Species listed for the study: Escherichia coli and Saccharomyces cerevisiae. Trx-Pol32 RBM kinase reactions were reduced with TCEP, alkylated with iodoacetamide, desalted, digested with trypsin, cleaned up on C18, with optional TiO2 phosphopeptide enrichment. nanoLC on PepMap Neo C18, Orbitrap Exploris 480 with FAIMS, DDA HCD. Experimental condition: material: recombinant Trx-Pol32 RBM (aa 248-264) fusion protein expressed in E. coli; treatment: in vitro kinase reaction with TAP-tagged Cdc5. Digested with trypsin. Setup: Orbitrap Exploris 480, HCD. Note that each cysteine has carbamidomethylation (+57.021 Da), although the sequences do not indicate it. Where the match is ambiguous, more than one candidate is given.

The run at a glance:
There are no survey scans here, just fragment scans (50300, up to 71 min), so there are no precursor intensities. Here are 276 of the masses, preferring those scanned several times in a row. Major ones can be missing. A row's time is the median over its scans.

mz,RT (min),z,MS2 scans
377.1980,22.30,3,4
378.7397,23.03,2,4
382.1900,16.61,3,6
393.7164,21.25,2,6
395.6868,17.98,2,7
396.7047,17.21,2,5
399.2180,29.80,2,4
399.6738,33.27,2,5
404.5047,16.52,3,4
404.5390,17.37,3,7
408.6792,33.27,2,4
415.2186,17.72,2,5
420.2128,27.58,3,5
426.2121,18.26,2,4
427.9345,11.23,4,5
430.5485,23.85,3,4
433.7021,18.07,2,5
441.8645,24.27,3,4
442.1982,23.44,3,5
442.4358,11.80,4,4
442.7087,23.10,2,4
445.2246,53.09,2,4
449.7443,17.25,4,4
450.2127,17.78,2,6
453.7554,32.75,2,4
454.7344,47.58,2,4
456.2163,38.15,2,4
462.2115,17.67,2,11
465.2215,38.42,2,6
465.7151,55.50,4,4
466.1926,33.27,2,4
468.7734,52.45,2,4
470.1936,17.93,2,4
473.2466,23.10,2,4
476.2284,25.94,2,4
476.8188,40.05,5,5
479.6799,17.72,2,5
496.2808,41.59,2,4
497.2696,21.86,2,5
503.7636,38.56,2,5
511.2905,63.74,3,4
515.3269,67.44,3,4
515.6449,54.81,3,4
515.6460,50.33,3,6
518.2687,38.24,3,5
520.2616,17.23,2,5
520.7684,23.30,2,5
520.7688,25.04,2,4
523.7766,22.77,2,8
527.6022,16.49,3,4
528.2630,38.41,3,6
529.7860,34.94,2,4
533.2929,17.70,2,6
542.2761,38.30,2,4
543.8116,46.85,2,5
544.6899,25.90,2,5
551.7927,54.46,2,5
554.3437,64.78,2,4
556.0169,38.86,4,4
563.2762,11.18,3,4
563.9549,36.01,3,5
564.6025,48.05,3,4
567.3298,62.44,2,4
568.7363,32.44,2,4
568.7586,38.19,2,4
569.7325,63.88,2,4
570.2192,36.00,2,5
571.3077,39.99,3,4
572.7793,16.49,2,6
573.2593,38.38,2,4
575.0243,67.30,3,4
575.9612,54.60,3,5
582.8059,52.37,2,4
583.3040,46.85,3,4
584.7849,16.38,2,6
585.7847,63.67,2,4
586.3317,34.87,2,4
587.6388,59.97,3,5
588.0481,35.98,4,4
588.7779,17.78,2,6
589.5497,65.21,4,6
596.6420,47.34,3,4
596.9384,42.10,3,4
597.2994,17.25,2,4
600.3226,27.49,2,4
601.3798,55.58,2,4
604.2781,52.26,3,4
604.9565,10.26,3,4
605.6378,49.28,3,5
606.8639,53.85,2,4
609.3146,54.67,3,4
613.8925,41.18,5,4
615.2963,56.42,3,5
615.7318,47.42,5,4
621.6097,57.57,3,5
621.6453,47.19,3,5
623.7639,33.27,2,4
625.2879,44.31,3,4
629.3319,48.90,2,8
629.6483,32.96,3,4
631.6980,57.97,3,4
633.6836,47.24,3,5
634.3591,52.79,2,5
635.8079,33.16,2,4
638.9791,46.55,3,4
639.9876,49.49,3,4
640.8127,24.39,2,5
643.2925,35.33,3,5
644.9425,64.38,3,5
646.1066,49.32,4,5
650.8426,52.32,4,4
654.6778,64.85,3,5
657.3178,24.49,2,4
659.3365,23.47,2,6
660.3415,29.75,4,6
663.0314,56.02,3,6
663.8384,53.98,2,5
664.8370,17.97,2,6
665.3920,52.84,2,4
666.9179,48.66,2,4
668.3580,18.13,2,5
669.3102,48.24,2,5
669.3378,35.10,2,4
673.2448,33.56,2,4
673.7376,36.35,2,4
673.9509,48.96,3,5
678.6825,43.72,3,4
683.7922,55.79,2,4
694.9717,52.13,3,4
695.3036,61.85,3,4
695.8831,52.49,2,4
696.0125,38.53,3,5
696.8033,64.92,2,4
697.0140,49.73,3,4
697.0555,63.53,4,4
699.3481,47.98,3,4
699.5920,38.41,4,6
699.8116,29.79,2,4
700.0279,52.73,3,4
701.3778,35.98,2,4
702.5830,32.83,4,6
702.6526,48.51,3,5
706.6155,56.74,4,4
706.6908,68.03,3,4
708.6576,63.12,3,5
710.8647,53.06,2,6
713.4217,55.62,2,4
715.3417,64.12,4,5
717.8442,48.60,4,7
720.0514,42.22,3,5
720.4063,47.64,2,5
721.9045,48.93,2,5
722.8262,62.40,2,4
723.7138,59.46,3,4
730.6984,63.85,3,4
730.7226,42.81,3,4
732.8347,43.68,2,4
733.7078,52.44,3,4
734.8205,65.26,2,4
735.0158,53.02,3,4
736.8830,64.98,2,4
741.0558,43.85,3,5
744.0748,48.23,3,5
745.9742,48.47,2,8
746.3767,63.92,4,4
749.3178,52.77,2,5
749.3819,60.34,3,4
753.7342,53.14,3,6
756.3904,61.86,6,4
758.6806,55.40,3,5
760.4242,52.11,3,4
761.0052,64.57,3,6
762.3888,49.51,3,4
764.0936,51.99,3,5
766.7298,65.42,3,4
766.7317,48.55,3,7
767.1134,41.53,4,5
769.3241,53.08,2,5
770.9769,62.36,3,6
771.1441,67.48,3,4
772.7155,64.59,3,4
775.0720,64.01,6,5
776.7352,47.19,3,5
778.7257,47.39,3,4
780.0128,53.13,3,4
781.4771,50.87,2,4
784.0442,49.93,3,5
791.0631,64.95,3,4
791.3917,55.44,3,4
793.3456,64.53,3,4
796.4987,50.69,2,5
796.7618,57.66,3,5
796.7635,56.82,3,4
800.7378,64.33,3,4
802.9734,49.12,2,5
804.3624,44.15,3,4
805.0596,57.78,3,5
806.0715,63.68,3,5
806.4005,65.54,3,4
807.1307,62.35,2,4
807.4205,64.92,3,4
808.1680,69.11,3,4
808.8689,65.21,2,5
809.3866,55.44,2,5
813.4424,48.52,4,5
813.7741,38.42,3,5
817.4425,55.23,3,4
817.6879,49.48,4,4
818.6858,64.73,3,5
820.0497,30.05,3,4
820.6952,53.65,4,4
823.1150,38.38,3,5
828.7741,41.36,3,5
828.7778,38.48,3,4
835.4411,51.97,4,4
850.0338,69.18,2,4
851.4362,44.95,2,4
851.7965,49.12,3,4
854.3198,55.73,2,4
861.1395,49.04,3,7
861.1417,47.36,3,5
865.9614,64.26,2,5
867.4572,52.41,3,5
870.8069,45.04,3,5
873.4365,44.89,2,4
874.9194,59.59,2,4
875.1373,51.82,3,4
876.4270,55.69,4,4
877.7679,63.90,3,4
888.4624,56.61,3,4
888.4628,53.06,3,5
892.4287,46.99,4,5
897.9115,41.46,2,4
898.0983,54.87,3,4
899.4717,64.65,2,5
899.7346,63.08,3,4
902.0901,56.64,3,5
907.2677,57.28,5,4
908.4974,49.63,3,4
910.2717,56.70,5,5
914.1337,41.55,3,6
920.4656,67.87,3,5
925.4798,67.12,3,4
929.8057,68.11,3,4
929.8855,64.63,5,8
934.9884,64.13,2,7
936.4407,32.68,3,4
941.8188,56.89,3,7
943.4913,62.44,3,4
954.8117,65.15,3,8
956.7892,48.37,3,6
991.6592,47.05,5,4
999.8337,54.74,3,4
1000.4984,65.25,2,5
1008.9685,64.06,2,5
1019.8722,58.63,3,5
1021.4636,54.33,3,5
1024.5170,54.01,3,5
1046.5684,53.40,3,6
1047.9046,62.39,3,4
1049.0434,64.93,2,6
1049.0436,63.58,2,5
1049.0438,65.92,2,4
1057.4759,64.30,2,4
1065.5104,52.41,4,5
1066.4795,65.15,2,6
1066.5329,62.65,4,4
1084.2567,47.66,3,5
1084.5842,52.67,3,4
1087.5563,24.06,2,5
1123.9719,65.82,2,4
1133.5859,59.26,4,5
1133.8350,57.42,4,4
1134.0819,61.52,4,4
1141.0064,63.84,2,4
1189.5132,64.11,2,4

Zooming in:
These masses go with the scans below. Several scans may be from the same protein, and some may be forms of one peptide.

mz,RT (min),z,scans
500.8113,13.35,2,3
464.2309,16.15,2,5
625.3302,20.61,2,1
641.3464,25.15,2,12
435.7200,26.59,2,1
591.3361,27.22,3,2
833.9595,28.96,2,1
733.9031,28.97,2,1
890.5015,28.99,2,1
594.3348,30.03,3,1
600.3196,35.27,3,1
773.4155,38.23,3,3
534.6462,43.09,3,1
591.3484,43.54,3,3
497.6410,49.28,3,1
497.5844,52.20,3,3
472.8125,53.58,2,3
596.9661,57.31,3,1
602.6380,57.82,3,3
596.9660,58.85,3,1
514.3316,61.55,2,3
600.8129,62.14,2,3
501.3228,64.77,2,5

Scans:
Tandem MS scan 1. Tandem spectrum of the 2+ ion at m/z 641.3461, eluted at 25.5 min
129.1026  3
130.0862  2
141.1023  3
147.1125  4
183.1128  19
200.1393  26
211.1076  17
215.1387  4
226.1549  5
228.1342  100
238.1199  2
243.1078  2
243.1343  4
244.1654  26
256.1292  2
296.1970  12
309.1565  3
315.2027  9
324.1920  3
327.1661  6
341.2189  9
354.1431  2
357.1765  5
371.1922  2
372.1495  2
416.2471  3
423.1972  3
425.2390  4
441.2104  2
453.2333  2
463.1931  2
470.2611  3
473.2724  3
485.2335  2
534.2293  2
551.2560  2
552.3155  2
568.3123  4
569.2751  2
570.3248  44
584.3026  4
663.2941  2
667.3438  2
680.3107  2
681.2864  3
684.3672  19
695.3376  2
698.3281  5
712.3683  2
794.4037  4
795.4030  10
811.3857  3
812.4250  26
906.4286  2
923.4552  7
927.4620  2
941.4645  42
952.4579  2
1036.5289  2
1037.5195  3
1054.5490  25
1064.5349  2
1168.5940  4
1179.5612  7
Call: no reliable match

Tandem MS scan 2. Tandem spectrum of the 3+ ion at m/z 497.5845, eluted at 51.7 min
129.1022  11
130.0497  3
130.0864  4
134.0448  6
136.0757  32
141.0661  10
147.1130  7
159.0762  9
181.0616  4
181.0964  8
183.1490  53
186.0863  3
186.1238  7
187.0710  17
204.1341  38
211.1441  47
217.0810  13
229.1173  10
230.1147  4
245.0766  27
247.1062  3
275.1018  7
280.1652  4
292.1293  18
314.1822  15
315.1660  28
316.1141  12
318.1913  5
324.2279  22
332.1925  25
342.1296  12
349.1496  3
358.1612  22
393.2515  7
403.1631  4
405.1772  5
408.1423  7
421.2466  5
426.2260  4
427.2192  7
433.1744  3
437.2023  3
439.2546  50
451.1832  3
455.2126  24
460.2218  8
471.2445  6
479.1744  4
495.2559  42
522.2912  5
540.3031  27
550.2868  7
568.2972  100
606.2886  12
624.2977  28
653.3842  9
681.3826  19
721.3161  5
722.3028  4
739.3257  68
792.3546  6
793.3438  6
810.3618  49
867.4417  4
Call: PILDEIADEYQGK
Assignment confidence: almost certain
Peak labels:
147.1130: y1
204.1341: y2
332.1925: y3
495.2559: y4
624.2977: y5
739.3257: y6
810.3618: y7
211.1441: b2
324.2279: b3
439.2546: b4
568.2972: b5
681.3826: b6
867.4417: b8
129.1022: y1-H2O
130.0864: y1-NH3
186.1238: y2-H2O
314.1822: y3-H2O
315.1660: y3-NH3
606.2886: y5-H2O
721.3161: y6-H2O
722.3028: y6-NH3
792.3546: y7-H2O
421.2466: b4-H2O
550.2868: b5-H2O
183.1490: a2
540.3031: a5
653.3842: a6
159.0762: int AD-CO
186.0863: int QG
187.0710: int AD
217.0810: int DE-CO
229.1173: int LD
245.0766: int DE
292.1293: int YQ
316.1141: int ADE
349.1496: int YQG
358.1612: int LDE
408.1423: int DEY
471.2445: int ILDE
479.1744: int ADEY
136.0757: imm. Y

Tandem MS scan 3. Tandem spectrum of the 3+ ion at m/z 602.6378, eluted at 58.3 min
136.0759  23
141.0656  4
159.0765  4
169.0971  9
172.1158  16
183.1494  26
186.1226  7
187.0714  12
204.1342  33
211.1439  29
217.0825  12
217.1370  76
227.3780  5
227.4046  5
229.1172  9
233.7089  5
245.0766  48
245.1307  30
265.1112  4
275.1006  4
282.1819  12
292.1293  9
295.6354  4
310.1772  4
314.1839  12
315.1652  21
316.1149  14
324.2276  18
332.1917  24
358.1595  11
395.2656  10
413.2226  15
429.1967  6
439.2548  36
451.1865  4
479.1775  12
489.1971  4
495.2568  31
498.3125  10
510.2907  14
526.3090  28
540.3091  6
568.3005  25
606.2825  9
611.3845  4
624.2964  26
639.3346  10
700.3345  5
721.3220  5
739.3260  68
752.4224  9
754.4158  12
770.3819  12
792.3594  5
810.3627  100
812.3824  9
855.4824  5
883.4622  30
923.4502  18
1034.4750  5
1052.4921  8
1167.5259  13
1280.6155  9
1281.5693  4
Relative to scan 2, this peptide measures about 315.16 Da heavier. Recurring here: that scan's y2, y3, y4, y5, y6 and y7. Shifted by that mass: scan 2's b2 to 526.3090 (b5 here), b4 to 754.4158 (b7 here), b5 to 883.4622 (b8 here).
Call: MIAPILDEIADEYQGK
Assignment confidence: almost certain
Peak labels:
204.1342: y2
332.1917: y3
495.2568: y4
624.2964: y5
739.3260: y6
810.3627: y7
923.4502: y8
1052.4921: y9
1167.5259: y10
1280.6155: y11
245.1307: b2
413.2226: b4
526.3090: b5
754.4158: b7
883.4622: b8
186.1226: y2-H2O
314.1839: y3-H2O
315.1652: y3-NH3
606.2825: y5-H2O
721.3220: y6-H2O
792.3594: y7-H2O
1034.4750: y9-H2O
217.1370: a2
498.3125: a5
159.0765: int AD-CO
169.0971: int AP
183.1494: int PI-CO
187.0714: int AD
211.1439: int PI
217.0825: int DE-CO
229.1172: int LD
245.0766: int DE
282.1819: int IAP
292.1293: int YQ
316.1149: int ADE
324.2276: int PIL
358.1595: int LDE
395.2656: int IAPI
429.1967: int DEIA
439.2548: int PILD
479.1775: int ADEY
568.3005: int PILDE
136.0759: imm. Y

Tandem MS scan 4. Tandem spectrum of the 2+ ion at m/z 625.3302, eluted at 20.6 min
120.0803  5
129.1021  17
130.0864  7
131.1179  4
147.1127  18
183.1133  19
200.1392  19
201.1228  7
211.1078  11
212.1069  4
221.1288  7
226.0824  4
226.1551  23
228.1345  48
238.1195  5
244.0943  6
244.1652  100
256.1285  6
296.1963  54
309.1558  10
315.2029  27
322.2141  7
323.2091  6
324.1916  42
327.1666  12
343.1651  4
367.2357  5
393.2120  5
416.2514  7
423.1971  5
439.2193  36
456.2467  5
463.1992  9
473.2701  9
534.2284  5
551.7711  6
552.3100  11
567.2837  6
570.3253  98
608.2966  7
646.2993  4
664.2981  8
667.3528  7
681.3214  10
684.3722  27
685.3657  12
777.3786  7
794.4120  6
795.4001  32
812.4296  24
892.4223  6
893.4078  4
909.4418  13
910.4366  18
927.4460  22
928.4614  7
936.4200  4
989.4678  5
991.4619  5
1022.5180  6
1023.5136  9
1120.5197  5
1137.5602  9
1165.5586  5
Call: LNID[Dehydrated]QNPGTAPK
Assignment confidence: more likely than not
Peak labels:
147.1127: y1
244.1652: y2
315.2029: y3
416.2514: y4
473.2701: y5
570.3253: y6
684.3722: y7
812.4296: y8
909.4418: y9
1022.5180: y10
228.1345: b2
777.3786: b7
129.1021: y1-H2O
130.0864: y1-NH3
226.1551: y2-H2O
456.2467: y5-NH3
552.3100: y6-H2O
794.4120: y8-H2O
795.4001: y8-NH3
892.4223: y9-NH3
211.1078: b2-NH3
323.2091: b3-H2O
324.1916: b3-NH3
989.4678: b10-NH3
200.1392: a2
226.0824: int D[Dehydrated]Q
238.1195: int PGT-H2O
256.1285: int PGT
327.1666: int PGTA

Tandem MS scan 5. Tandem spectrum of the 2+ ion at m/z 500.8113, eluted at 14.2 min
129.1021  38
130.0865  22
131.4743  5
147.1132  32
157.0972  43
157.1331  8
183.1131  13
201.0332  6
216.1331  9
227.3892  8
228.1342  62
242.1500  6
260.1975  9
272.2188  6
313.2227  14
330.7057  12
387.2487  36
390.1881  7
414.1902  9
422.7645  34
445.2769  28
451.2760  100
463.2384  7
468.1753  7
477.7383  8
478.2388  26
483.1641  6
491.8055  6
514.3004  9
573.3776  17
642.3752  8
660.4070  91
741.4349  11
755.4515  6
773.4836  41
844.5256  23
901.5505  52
Call: VGALSKGQLK
Assignment confidence: almost certain
Peak labels:
147.1132: y1
260.1975: y2
445.2769: y4
573.3776: y5
660.4070: y6
330.7057: y6 2+
773.4836: y7
387.2487: y7 2+
844.5256: y8
422.7645: y8 2+
901.5505: y9
451.2760: y9 2+
157.0972: b2
228.1342: b3
741.4349: b8
130.0865: y1-NH3
129.1021: a2
491.8055: precursor-H2O 2+
216.1331: int SK
242.1500: int QL

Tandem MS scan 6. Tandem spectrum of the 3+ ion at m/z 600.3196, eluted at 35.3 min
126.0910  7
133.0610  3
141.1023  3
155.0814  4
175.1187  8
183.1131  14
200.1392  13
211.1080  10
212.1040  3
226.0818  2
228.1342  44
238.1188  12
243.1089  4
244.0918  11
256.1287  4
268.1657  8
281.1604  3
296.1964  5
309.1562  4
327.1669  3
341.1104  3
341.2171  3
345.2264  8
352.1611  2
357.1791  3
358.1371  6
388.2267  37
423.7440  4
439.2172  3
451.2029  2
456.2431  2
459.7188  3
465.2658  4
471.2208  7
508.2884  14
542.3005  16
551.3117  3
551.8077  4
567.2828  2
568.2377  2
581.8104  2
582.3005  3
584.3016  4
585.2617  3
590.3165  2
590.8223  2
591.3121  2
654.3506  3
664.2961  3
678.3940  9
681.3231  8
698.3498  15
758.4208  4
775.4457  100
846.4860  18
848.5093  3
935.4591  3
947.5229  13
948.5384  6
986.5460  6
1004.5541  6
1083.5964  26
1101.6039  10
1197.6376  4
Call: LNIDQNPGTAPK[Acetyl]YGIR
Assignment confidence: highly likely
Peak labels:
175.1187: y1
345.2264: y3
508.2884: y4
678.3940: y5
775.4457: y6
388.2267: y6 2+
846.4860: y7
423.7440: y7 2+
947.5229: y8
1004.5541: y9
1101.6039: y10
551.3117: y10 2+
228.1342: b2
341.2171: b3
456.2431: b4
584.3016: b5
698.3498: b6
758.4208: y6-NH3
465.2658: y8-H2O 2+
986.5460: y9-H2O
1083.5964: y10-H2O
542.3005: y10-H2O 2+
1197.6376: y11-H2O
211.1080: b2-NH3
439.2172: b4-NH3
567.2828: b5-NH3
681.3231: b6-NH3
935.4591: b9-H2O
200.1392: a2
155.0814: int PG
212.1040: int NP
238.1188: int PGT-H2O
243.1089: int QN
244.0918: int DQ
256.1287: int PGT
268.1657: int PK[Acetyl]
327.1669: int PGTA
357.1791: int IDQ
358.1371: int DQN
471.2208: int NIDQ
126.0910: imm. K(ac)-NH3

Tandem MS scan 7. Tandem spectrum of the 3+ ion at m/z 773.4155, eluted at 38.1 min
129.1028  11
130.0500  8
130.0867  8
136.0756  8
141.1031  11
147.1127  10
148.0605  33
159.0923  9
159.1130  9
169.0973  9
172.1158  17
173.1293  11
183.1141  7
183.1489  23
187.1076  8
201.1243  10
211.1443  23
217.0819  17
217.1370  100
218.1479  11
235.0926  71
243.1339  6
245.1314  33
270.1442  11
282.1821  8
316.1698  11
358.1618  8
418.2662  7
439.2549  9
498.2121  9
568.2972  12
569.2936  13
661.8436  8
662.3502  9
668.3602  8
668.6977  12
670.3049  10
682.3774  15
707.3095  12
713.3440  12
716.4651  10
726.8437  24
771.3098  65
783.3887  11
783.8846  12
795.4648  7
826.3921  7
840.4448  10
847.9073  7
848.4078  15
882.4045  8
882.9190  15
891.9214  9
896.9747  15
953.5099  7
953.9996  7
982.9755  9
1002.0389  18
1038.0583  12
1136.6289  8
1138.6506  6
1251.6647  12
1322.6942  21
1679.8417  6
Relative to scan 3, the neutral mass is about 512.33 Da heavier. Shared peaks include that scan's b2. Shifted by that mass: that scan's y2 to 716.4651 (y7 here), y5 to 1136.6289 (y10 here), y6 to 1251.6647 (y11 here), y7 to 1322.6942 (y12 here), y10 to 1679.8417 (y15 here).
Call: MIAPILDEIADEYQGKLTVAK
Assignment confidence: almost certain
Peak labels:
147.1127: y1
218.1479: y2
159.1130: y3 2+
418.2662: y4
716.4651: y7
1136.6289: y10
1251.6647: y11
1322.6942: y12
1679.8417: y15
896.9747: y16 2+
953.5099: y17 2+
1002.0389: y18 2+
668.3602: y18 3+
245.1314: b2
316.1698: b3
129.1028: y1-H2O
130.0867: y1-NH3
201.1243: y2-NH3
217.1370: a2
282.1821: int IAP
358.1618: int LDE
439.2549: int PILD
568.2972: int PILDE
136.0756: imm. Y
668.6977: y18 3+ M+1

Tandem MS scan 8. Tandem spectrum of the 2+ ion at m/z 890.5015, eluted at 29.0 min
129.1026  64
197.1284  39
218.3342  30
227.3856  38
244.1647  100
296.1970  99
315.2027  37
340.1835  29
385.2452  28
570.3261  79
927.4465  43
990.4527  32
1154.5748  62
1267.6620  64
Call: LTVAKLNIDQNPGTAPK
Assignment confidence: highly likely
Peak labels:
244.1647: y2
315.2027: y3
570.3261: y6
927.4465: y9
1154.5748: y11
1267.6620: y12
385.2452: b4
129.1026: y1-H2O
197.1284: b2-H2O
296.1970: b3-H2O

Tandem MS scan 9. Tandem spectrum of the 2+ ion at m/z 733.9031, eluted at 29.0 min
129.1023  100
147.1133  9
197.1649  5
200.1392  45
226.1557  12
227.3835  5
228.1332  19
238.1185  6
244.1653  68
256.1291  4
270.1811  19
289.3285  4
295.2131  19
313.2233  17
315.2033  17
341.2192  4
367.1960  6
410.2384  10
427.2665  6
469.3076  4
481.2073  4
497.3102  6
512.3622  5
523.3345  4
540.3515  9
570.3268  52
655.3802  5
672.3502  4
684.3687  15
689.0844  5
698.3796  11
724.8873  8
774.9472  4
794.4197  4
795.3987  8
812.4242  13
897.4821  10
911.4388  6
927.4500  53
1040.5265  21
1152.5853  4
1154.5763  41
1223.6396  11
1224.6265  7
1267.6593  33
Relative to scan 8, the neutral mass is about 313.20 Da lighter. Shared peaks include that scan's y2, y3, y6, y9, y11 and y12.
Call: AKLNIDQNPGTAPK
Assignment confidence: almost certain
Peak labels:
147.1133: y1
244.1653: y2
315.2033: y3
570.3268: y6
684.3687: y7
812.4242: y8
927.4500: y9
1040.5265: y10
1154.5763: y11
1267.6593: y12
698.3796: y13 2+
200.1392: b2
313.2233: b3
427.2665: b4
540.3515: b5
655.3802: b6
897.4821: b8
1152.5853: b11
1223.6396: b12
129.1023: y1-H2O
226.1557: y2-H2O
794.4197: y8-H2O
795.3987: y8-NH3
295.2131: b3-H2O
410.2384: b4-NH3
724.8873: precursor-H2O 2+
228.1332: int LN
238.1185: int PGT-H2O
256.1291: int PGT
341.2192: int LNI

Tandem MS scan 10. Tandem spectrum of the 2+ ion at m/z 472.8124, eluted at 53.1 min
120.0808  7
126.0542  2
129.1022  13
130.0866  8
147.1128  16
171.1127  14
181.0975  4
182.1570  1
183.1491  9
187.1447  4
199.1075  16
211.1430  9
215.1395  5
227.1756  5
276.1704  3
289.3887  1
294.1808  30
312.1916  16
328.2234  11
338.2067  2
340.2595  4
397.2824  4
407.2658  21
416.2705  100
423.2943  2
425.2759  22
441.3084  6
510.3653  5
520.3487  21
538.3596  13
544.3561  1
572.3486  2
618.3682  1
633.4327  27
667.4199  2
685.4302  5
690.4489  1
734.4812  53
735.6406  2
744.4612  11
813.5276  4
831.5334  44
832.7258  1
Call: IPTLLLFK
Assignment confidence: almost certain
Peak labels:
147.1128: y1
294.1808: y2
407.2658: y3
520.3487: y4
633.4327: y5
734.4812: y6
831.5334: y7
416.2705: y7 2+
211.1430: b2
312.1916: b3
425.2759: b4
538.3596: b5
129.1022: y1-H2O
130.0866: y1-NH3
276.1704: y2-H2O
813.5276: y7-H2O
183.1491: a2
397.2824: a4
510.3653: a5
171.1127: int PT-CO
181.0975: int PT-H2O
187.1447: int TL-CO
199.1075: int PT
215.1395: int TL
227.1756: int LL
328.2234: int TLL
340.2595: int LLL
441.3084: int TLLL
685.4302: int PTLLLF
120.0808: imm. F

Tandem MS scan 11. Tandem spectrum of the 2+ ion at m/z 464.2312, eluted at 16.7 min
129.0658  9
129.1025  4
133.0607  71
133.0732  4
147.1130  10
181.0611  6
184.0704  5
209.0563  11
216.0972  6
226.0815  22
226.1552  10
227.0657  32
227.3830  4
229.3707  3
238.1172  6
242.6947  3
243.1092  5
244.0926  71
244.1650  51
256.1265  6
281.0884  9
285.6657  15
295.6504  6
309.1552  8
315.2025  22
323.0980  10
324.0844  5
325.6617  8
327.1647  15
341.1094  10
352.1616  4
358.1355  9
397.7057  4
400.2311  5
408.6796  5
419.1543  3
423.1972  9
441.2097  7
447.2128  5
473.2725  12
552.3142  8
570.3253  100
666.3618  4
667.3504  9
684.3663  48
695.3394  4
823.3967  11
Against scan 9, the neutral mass is about 539.34 Da lighter. Recurring here: scan 9's y1, y2, y3, y6 and y7. Moved by the same mass: scan 9's b8 to 358.1355 (b3 here).
Call: DQNPGTAPK
Assignment confidence: almost certain
Peak labels:
147.1130: y1
244.1650: y2
315.2025: y3
473.2725: y5
570.3253: y6
285.6657: y6 2+
684.3663: y7
244.0926: b2
358.1355: b3
129.1025: y1-H2O
226.1552: y2-H2O
552.3142: y6-H2O
666.3618: y7-H2O
226.0815: b2-H2O
227.0657: b2-NH3
341.1094: b3-NH3
216.0972: a2
243.1092: int QN
327.1647: int PGTA

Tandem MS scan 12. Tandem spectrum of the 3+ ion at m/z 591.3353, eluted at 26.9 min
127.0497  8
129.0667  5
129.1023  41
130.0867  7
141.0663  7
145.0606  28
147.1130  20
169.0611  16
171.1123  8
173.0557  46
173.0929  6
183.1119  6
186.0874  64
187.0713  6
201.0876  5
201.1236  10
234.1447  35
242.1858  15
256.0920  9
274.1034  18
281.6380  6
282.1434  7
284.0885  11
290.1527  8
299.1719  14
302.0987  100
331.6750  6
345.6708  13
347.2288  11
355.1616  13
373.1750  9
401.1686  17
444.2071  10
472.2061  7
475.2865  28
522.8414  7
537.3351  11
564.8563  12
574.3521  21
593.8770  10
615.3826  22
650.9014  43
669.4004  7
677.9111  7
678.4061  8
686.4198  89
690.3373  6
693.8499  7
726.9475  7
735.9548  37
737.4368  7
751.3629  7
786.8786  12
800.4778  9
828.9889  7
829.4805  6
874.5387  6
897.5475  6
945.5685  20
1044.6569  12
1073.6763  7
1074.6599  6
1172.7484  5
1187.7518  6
Call: N[Deamidated]GEVAATKVGALSKGQLK
Assignment confidence: highly likely
Peak labels:
147.1130: y1
564.8563: y11 2+
615.3826: y12 2+
650.9014: y13 2+
686.4198: y14 2+
735.9548: y15 2+
800.4778: y16 2+
828.9889: y17 2+
173.0557: b2
302.0987: b3
401.1686: b4
472.2061: b5
129.1023: y1-H2O
130.0867: y1-NH3
242.1858: y2-H2O
677.9111: y14-NH3 2+
726.9475: y15-H2O 2+
284.0885: b3-H2O
145.0606: a2
274.1034: a3
373.1750: a4
444.2071: a5
129.0667: int GA
169.0611: int GE-H2O
171.1123: int VA
173.0929: int AT
183.1119: int LS-H2O
186.0874: int GQ
187.0713: int GE
201.1236: int LS
299.1719: int GQL

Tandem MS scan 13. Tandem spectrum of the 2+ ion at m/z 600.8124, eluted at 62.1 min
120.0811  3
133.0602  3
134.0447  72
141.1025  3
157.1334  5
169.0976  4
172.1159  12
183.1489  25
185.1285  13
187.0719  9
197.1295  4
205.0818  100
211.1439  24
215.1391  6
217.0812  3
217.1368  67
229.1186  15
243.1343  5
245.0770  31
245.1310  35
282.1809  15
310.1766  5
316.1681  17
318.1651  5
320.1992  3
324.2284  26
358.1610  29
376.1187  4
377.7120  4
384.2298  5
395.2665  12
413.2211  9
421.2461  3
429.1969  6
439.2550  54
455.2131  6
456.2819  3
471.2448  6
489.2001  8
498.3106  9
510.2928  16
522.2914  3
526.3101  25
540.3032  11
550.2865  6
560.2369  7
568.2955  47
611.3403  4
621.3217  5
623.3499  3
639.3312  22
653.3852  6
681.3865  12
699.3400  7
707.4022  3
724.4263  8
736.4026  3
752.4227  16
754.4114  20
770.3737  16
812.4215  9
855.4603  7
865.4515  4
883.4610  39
Compared with scan 3, the neutral mass is about 605.28 Da lighter. Shared peaks include scan 3's b2, b4, b5, b7 and b8. Shifted by that mass: scan 3's y6 to 134.0447 (y1 here), y7 to 205.0818 (y2 here), y8 to 318.1651 (y3 here).
Call: MIAPILDEIAD
Assignment confidence: almost certain
Peak labels:
134.0447: y1
205.0818: y2
318.1651: y3
245.1310: b2
316.1681: b3
413.2211: b4
526.3101: b5
754.4114: b7
883.4610: b8
187.0719: y2-H2O
429.1969: y4-H2O
736.4026: b7-H2O
865.4515: b8-H2O
217.1368: a2
498.3106: a5
855.4603: a8
141.1025: int AP-CO
157.1334: int IA-CO
169.0976: int AP
183.1489: int PI-CO
185.1285: int IA
211.1439: int PI
215.1391: int EI-CO
217.0812: int DE-CO
229.1186: int LD
243.1343: int EI
245.0770: int DE
282.1809: int IAP
324.2284: int PIL
358.1610: int LDE
395.2665: int IAPI
439.2550: int PILD
471.2448: int ILDE
568.2955: int PILDE

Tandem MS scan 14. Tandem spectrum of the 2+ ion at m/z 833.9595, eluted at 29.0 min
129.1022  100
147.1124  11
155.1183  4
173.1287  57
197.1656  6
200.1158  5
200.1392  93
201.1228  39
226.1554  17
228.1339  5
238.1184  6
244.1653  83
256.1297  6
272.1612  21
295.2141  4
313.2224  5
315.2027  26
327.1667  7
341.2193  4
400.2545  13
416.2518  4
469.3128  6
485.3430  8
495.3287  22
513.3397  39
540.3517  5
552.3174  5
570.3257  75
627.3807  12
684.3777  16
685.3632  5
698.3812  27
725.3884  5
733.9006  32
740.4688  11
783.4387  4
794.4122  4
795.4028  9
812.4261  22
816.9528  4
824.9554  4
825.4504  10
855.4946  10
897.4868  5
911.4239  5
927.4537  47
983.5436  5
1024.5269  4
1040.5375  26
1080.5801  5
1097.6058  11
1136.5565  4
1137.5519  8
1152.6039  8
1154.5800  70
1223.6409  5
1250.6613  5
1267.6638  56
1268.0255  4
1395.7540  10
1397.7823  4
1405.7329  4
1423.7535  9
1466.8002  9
Relative to scan 8, the neutral mass is about 113.08 Da lighter. The peaks in common include that scan's y2, y3, y6, y9, y11 and y12. Shifted by that mass: scan 8's b4 to 272.1612 (b3 here).
Call: TVAKLNIDQNPGTAPK
Assignment confidence: almost certain
Peak labels:
147.1124: y1
244.1653: y2
315.2027: y3
416.2518: y4
570.3257: y6
684.3777: y7
812.4261: y8
927.4537: y9
1040.5375: y10
1154.5800: y11
1267.6638: y12
1395.7540: y13
698.3812: y13 2+
1466.8002: y14
733.9006: y14 2+
783.4387: y15 2+
201.1228: b2
272.1612: b3
400.2545: b4
513.3397: b5
627.3807: b6
740.4688: b7
855.4946: b8
983.5436: b9
1097.6058: b10
1423.7535: b14
129.1022: y1-H2O
226.1554: y2-H2O
552.3174: y6-H2O
794.4122: y8-H2O
795.4028: y8-NH3
1136.5565: y11-H2O
1137.5519: y11-NH3
725.3884: y14-NH3 2+
495.3287: b5-H2O
1080.5801: b10-NH3
1405.7329: b14-H2O
173.1287: a2
485.3430: a5
824.9554: precursor-H2O 2+
825.4504: precursor-NH3 2+
200.1392: int AK
228.1339: int LN
238.1184: int PGT-H2O
256.1297: int PGT
313.2224: int AKL
327.1667: int PGTA
341.2193: int LNI
469.3128: int KLNI

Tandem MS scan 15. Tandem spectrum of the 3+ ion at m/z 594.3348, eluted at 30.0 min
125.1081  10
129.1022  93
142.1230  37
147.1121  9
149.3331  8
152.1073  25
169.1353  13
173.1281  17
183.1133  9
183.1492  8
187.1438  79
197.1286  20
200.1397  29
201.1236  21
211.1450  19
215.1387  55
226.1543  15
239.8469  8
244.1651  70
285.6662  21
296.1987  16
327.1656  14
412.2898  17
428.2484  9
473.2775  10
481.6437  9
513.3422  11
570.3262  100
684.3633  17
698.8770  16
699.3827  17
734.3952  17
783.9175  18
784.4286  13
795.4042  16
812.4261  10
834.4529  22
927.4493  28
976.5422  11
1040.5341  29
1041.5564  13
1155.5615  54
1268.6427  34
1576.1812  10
Relative to scan 8, the neutral mass is about 0.99 Da heavier. The peaks in common include scan 8's y2, y6 and y9. Moved by the same mass: scan 8's y11 to 1155.5615, y12 to 1268.6427.
Call: LTVAKLN[Deamidated]IDQNPGTAPK
Assignment confidence: highly likely
Peak labels:
147.1121: y1
244.1651: y2
473.2775: y5
570.3262: y6
285.6662: y6 2+
684.3633: y7
812.4261: y8
927.4493: y9
1040.5341: y10
1155.5615: y11
1268.6427: y12
698.8770: y13 2+
734.3952: y14 2+
783.9175: y15 2+
834.4529: y16 2+
215.1387: b2
513.3422: b5
129.1022: y1-H2O
226.1543: y2-H2O
795.4042: y8-NH3
197.1286: b2-H2O
296.1987: b3-H2O
187.1438: a2
173.1281: int TV-CO
183.1133: int TV-H2O
200.1397: int AK
201.1236: int TV
327.1656: int PGTA
412.2898: int VAKL
428.2484: int AKLN[Deamidated]
699.3827: y13 2+ M+1

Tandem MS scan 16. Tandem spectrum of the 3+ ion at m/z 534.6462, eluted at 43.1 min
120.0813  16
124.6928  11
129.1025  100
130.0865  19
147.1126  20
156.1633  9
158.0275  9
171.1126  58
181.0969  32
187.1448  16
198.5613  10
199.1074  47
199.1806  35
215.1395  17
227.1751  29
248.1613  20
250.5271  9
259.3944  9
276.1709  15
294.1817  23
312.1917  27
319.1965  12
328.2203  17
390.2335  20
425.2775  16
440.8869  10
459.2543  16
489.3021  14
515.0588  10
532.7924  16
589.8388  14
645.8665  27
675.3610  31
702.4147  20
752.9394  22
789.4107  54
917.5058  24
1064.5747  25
Call: PTLLLFKNGEVAATK
Assignment confidence: almost certain
Peak labels:
147.1126: y1
248.1613: y2
319.1965: y3
390.2335: y4
489.3021: y5
675.3610: y7
789.4107: y8
917.5058: y9
459.2543: y9 2+
1064.5747: y10
532.7924: y10 2+
645.8665: y12 2+
702.4147: y13 2+
752.9394: y14 2+
199.1074: b2
312.1917: b3
425.2775: b4
129.1025: y1-H2O
130.0865: y1-NH3
181.0969: b2-H2O
294.1817: b3-H2O
171.1126: a2
187.1448: int TL-CO
199.1806: int LL-CO
215.1395: int TL
227.1751: int LL
276.1709: int FK
328.2203: int TLL
120.0813: imm. F

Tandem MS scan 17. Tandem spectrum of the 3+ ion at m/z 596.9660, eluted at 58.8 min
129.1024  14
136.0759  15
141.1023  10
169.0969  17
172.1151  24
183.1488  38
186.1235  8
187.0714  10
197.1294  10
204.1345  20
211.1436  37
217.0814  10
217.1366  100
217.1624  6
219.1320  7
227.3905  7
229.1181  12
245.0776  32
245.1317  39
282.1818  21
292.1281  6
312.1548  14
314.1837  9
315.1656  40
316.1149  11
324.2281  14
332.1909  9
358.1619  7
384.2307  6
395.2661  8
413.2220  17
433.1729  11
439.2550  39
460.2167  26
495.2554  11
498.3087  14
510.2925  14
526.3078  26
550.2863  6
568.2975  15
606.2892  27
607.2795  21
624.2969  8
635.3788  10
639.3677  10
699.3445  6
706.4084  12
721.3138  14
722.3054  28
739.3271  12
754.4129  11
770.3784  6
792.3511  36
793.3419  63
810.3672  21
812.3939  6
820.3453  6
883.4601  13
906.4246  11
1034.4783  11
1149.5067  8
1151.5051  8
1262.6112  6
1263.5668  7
Call: no confident match

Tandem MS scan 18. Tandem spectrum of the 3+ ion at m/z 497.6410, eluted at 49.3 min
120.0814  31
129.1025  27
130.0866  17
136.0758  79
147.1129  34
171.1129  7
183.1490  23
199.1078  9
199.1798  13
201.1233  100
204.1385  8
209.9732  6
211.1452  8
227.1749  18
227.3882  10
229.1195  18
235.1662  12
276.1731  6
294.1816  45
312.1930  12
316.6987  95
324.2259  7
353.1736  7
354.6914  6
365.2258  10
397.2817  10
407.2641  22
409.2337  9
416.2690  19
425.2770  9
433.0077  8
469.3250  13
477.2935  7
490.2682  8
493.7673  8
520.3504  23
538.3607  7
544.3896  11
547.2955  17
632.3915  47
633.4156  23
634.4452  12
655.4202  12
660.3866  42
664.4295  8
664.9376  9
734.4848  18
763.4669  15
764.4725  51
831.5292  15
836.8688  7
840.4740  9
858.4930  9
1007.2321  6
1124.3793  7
Compared with scan 10, the neutral mass is about 546.29 Da heavier. Shared peaks include that scan's y1, y2, y3, y4, y6, y7 and y7 2+. Shifted by that mass: scan 10's b3 to 858.4930 (b8 here).
Call: YGIRGIPTLLLFK
Assignment confidence: almost certain
Peak labels:
147.1129: y1
294.1816: y2
407.2641: y3
204.1385: y3 2+
520.3504: y4
734.4848: y6
831.5292: y7
416.2690: y7 2+
664.4295: y12 2+
490.2682: b4
547.2955: b5
660.3866: b6
858.4930: b8
129.1025: y1-H2O
130.0866: y1-NH3
276.1731: y2-H2O
655.4202: y12-H2O 2+
840.4740: b8-H2O
632.3915: a6
312.1930: int IPT
425.2770: int IPTL
538.3607: int PTLLL
120.0814: imm. F
136.0758: imm. Y

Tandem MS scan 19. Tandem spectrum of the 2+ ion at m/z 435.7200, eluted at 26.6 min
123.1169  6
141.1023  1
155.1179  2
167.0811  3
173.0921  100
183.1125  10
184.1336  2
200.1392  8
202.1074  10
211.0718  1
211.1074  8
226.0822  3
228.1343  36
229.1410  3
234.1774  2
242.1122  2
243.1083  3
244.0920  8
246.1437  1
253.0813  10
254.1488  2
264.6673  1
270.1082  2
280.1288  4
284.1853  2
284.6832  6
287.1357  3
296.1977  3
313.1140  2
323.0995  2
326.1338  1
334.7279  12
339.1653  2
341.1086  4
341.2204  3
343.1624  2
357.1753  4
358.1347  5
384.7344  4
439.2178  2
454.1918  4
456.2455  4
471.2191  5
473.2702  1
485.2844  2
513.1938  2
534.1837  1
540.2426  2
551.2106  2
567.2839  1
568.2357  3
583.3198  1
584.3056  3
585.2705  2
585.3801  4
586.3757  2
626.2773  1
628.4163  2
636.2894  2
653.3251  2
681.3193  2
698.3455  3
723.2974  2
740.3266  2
Compared with scan 6, this peptide measures about 928.51 Da lighter. The peaks in common include that scan's b2, b3, b4, b5 and b6. Shifted by that mass: that scan's y10 to 173.0921 (y2 here).
Call: LNIDQNPG
Assignment confidence: highly likely
Peak labels:
173.0921: y2
287.1357: y3
228.1343: b2
341.2204: b3
456.2455: b4
584.3056: b5
698.3455: b6
270.1082: y3-NH3
513.1938: y5-NH3
626.2773: y6-NH3
740.3266: y7-NH3
211.1074: b2-NH3
439.2178: b4-NH3
567.2839: b5-NH3
681.3193: b6-NH3
200.1392: a2
243.1083: int QN
244.0920: int DQ
343.1624: int NID
357.1753: int IDQ
358.1347: int DQN
471.2191: int NIDQ

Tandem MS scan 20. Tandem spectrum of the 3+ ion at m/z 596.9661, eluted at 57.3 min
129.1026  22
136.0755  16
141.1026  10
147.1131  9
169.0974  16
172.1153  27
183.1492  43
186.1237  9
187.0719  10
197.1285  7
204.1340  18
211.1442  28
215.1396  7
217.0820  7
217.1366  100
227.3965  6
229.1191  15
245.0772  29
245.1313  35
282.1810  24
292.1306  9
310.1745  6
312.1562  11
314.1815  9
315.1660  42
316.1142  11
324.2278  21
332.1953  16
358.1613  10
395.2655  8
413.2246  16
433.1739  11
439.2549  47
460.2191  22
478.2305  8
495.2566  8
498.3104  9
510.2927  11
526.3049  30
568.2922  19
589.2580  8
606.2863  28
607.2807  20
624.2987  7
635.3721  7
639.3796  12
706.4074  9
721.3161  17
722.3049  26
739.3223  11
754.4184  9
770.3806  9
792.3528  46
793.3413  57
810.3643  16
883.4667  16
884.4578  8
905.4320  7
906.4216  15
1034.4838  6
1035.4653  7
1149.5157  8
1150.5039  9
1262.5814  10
Call: no confident match

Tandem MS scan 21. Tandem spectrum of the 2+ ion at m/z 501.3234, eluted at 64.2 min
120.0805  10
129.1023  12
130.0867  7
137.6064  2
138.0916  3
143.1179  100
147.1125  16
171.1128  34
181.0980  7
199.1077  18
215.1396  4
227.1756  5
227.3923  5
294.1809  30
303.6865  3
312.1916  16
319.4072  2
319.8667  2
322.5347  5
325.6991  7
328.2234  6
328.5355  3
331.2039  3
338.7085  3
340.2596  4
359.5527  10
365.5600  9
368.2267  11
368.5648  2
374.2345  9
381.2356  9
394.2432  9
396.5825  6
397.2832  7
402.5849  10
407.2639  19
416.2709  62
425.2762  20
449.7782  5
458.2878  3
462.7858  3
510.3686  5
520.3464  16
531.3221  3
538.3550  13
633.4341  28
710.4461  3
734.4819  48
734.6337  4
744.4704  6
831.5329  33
Against scan 10, the neutral mass is about 57.02 Da heavier. Recurring here: that scan's y1, y2, y3, y4, y5, y6, y7 and y7 2+.
Call: GIPTLLLFK
Assignment confidence: almost certain
Peak labels:
147.1125: y1
294.1809: y2
407.2639: y3
520.3464: y4
633.4341: y5
734.4819: y6
831.5329: y7
416.2709: y7 2+
171.1128: b2
129.1023: y1-H2O
130.0867: y1-NH3
143.1179: a2
181.0980: int PT-H2O
199.1077: int PT
215.1396: int TL
227.1756: int LL
312.1916: int IPT
328.2234: int TLL
340.2596: int LLL
425.2762: int IPTL
120.0805: imm. F

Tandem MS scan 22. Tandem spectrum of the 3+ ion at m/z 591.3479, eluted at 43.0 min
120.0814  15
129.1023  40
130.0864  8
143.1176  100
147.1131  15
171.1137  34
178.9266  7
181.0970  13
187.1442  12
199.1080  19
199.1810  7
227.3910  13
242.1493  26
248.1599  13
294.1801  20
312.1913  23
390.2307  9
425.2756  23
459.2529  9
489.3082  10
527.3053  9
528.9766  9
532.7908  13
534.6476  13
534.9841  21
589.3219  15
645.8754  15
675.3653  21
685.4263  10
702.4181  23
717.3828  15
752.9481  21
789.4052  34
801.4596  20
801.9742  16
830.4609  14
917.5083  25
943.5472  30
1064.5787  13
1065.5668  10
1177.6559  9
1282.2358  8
Against scan 16, the neutral mass is about 170.11 Da heavier. Recurring here: scan 16's y8, y9, y9 2+, y10, y10 2+, y12 2+, y13 2+ and y14 2+.
Call: GIPTLLLFKNGEVAATK
Assignment confidence: almost certain
Peak labels:
147.1131: y1
248.1599: y2
390.2307: y4
489.3082: y5
675.3653: y7
789.4052: y8
917.5083: y9
459.2529: y9 2+
1064.5787: y10
532.7908: y10 2+
1177.6559: y11
589.3219: y11 2+
645.8754: y12 2+
702.4181: y13 2+
752.9481: y14 2+
801.4596: y15 2+
534.6476: y15 3+
171.1137: b2
129.1023: y1-H2O
130.0864: y1-NH3
143.1176: a2
181.0970: int PT-H2O
199.1080: int PT
242.1493: int VAA
294.1801: int IPT-H2O
312.1913: int IPT
425.2756: int IPTL
685.4263: int PTLLLF
120.0814: imm. F
534.9841: y15 3+ M+1

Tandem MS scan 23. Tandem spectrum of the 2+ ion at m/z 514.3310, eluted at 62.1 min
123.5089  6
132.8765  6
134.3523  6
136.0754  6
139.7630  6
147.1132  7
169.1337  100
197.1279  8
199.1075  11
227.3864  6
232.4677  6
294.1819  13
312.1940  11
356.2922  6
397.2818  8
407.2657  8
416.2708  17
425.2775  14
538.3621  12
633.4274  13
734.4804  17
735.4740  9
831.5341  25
Compared with scan 21, this peptide measures about 26.02 Da heavier. Shared peaks include scan 21's y1, y3, y5, y7 and y7 2+. Shifted by that mass: scan 21's b2 to 197.1279.
Call: [Delta:H(2)C(2)]-GIPTLLLFK
Assignment confidence: highly likely
Peak labels:
147.1132: y1
407.2657: y3
633.4274: y5
831.5341: y7
416.2708: y7 2+
197.1279: b2
294.1819: b3
734.4804: b7
169.1337: a2
199.1075: int PT
312.1940: int IPT
425.2775: int IPTL
538.3621: int PTLLL

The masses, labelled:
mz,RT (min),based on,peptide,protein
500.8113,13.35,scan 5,VGALSKGQLK,trxA
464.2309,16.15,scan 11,DQNPGTAPK,trxA
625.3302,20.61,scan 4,LNID[Dehydrated]QNPGTAPK (uncertain),"trxA, if the peptide is right"
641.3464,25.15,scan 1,unknown,-
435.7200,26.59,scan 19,LNIDQNPG,trxA
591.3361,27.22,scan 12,N[Deamidated]GEVAATKVGALSKGQLK,trxA
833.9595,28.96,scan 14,TVAKLNIDQNPGTAPK,trxA
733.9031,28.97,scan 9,AKLNIDQNPGTAPK,trxA
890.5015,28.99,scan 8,LTVAKLNIDQNPGTAPK,trxA
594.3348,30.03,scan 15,LTVAKLN[Deamidated]IDQNPGTAPK,trxA
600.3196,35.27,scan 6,LNIDQNPGTAPK[Acetyl]YGIR,trxA
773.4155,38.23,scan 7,MIAPILDEIADEYQGKLTVAK,trxA
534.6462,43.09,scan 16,PTLLLFKNGEVAATK,trxA
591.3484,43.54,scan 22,GIPTLLLFKNGEVAATK,trxA
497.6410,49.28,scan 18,YGIRGIPTLLLFK,trxA
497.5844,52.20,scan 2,PILDEIADEYQGK,trxA
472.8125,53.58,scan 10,IPTLLLFK,trxA
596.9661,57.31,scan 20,unknown,-
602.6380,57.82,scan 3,MIAPILDEIADEYQGK,trxA
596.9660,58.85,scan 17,unknown,-
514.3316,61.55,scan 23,[Delta:H(2)C(2)]-GIPTLLLFK,trxA
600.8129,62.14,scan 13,MIAPILDEIAD,trxA
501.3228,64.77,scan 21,GIPTLLLFK,trxA

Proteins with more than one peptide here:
- Scans 2, 3, 5, 6, 7, 8, 9, 10, 11, 12, 13, 14, 15, 16, 18, 19, 21, 22 and 23: 17 peptides of Thioredoxin 1 (trxA, P0AA27). These scans cover residues 38-101 of its 109 residues. Scan 4 may belong here too.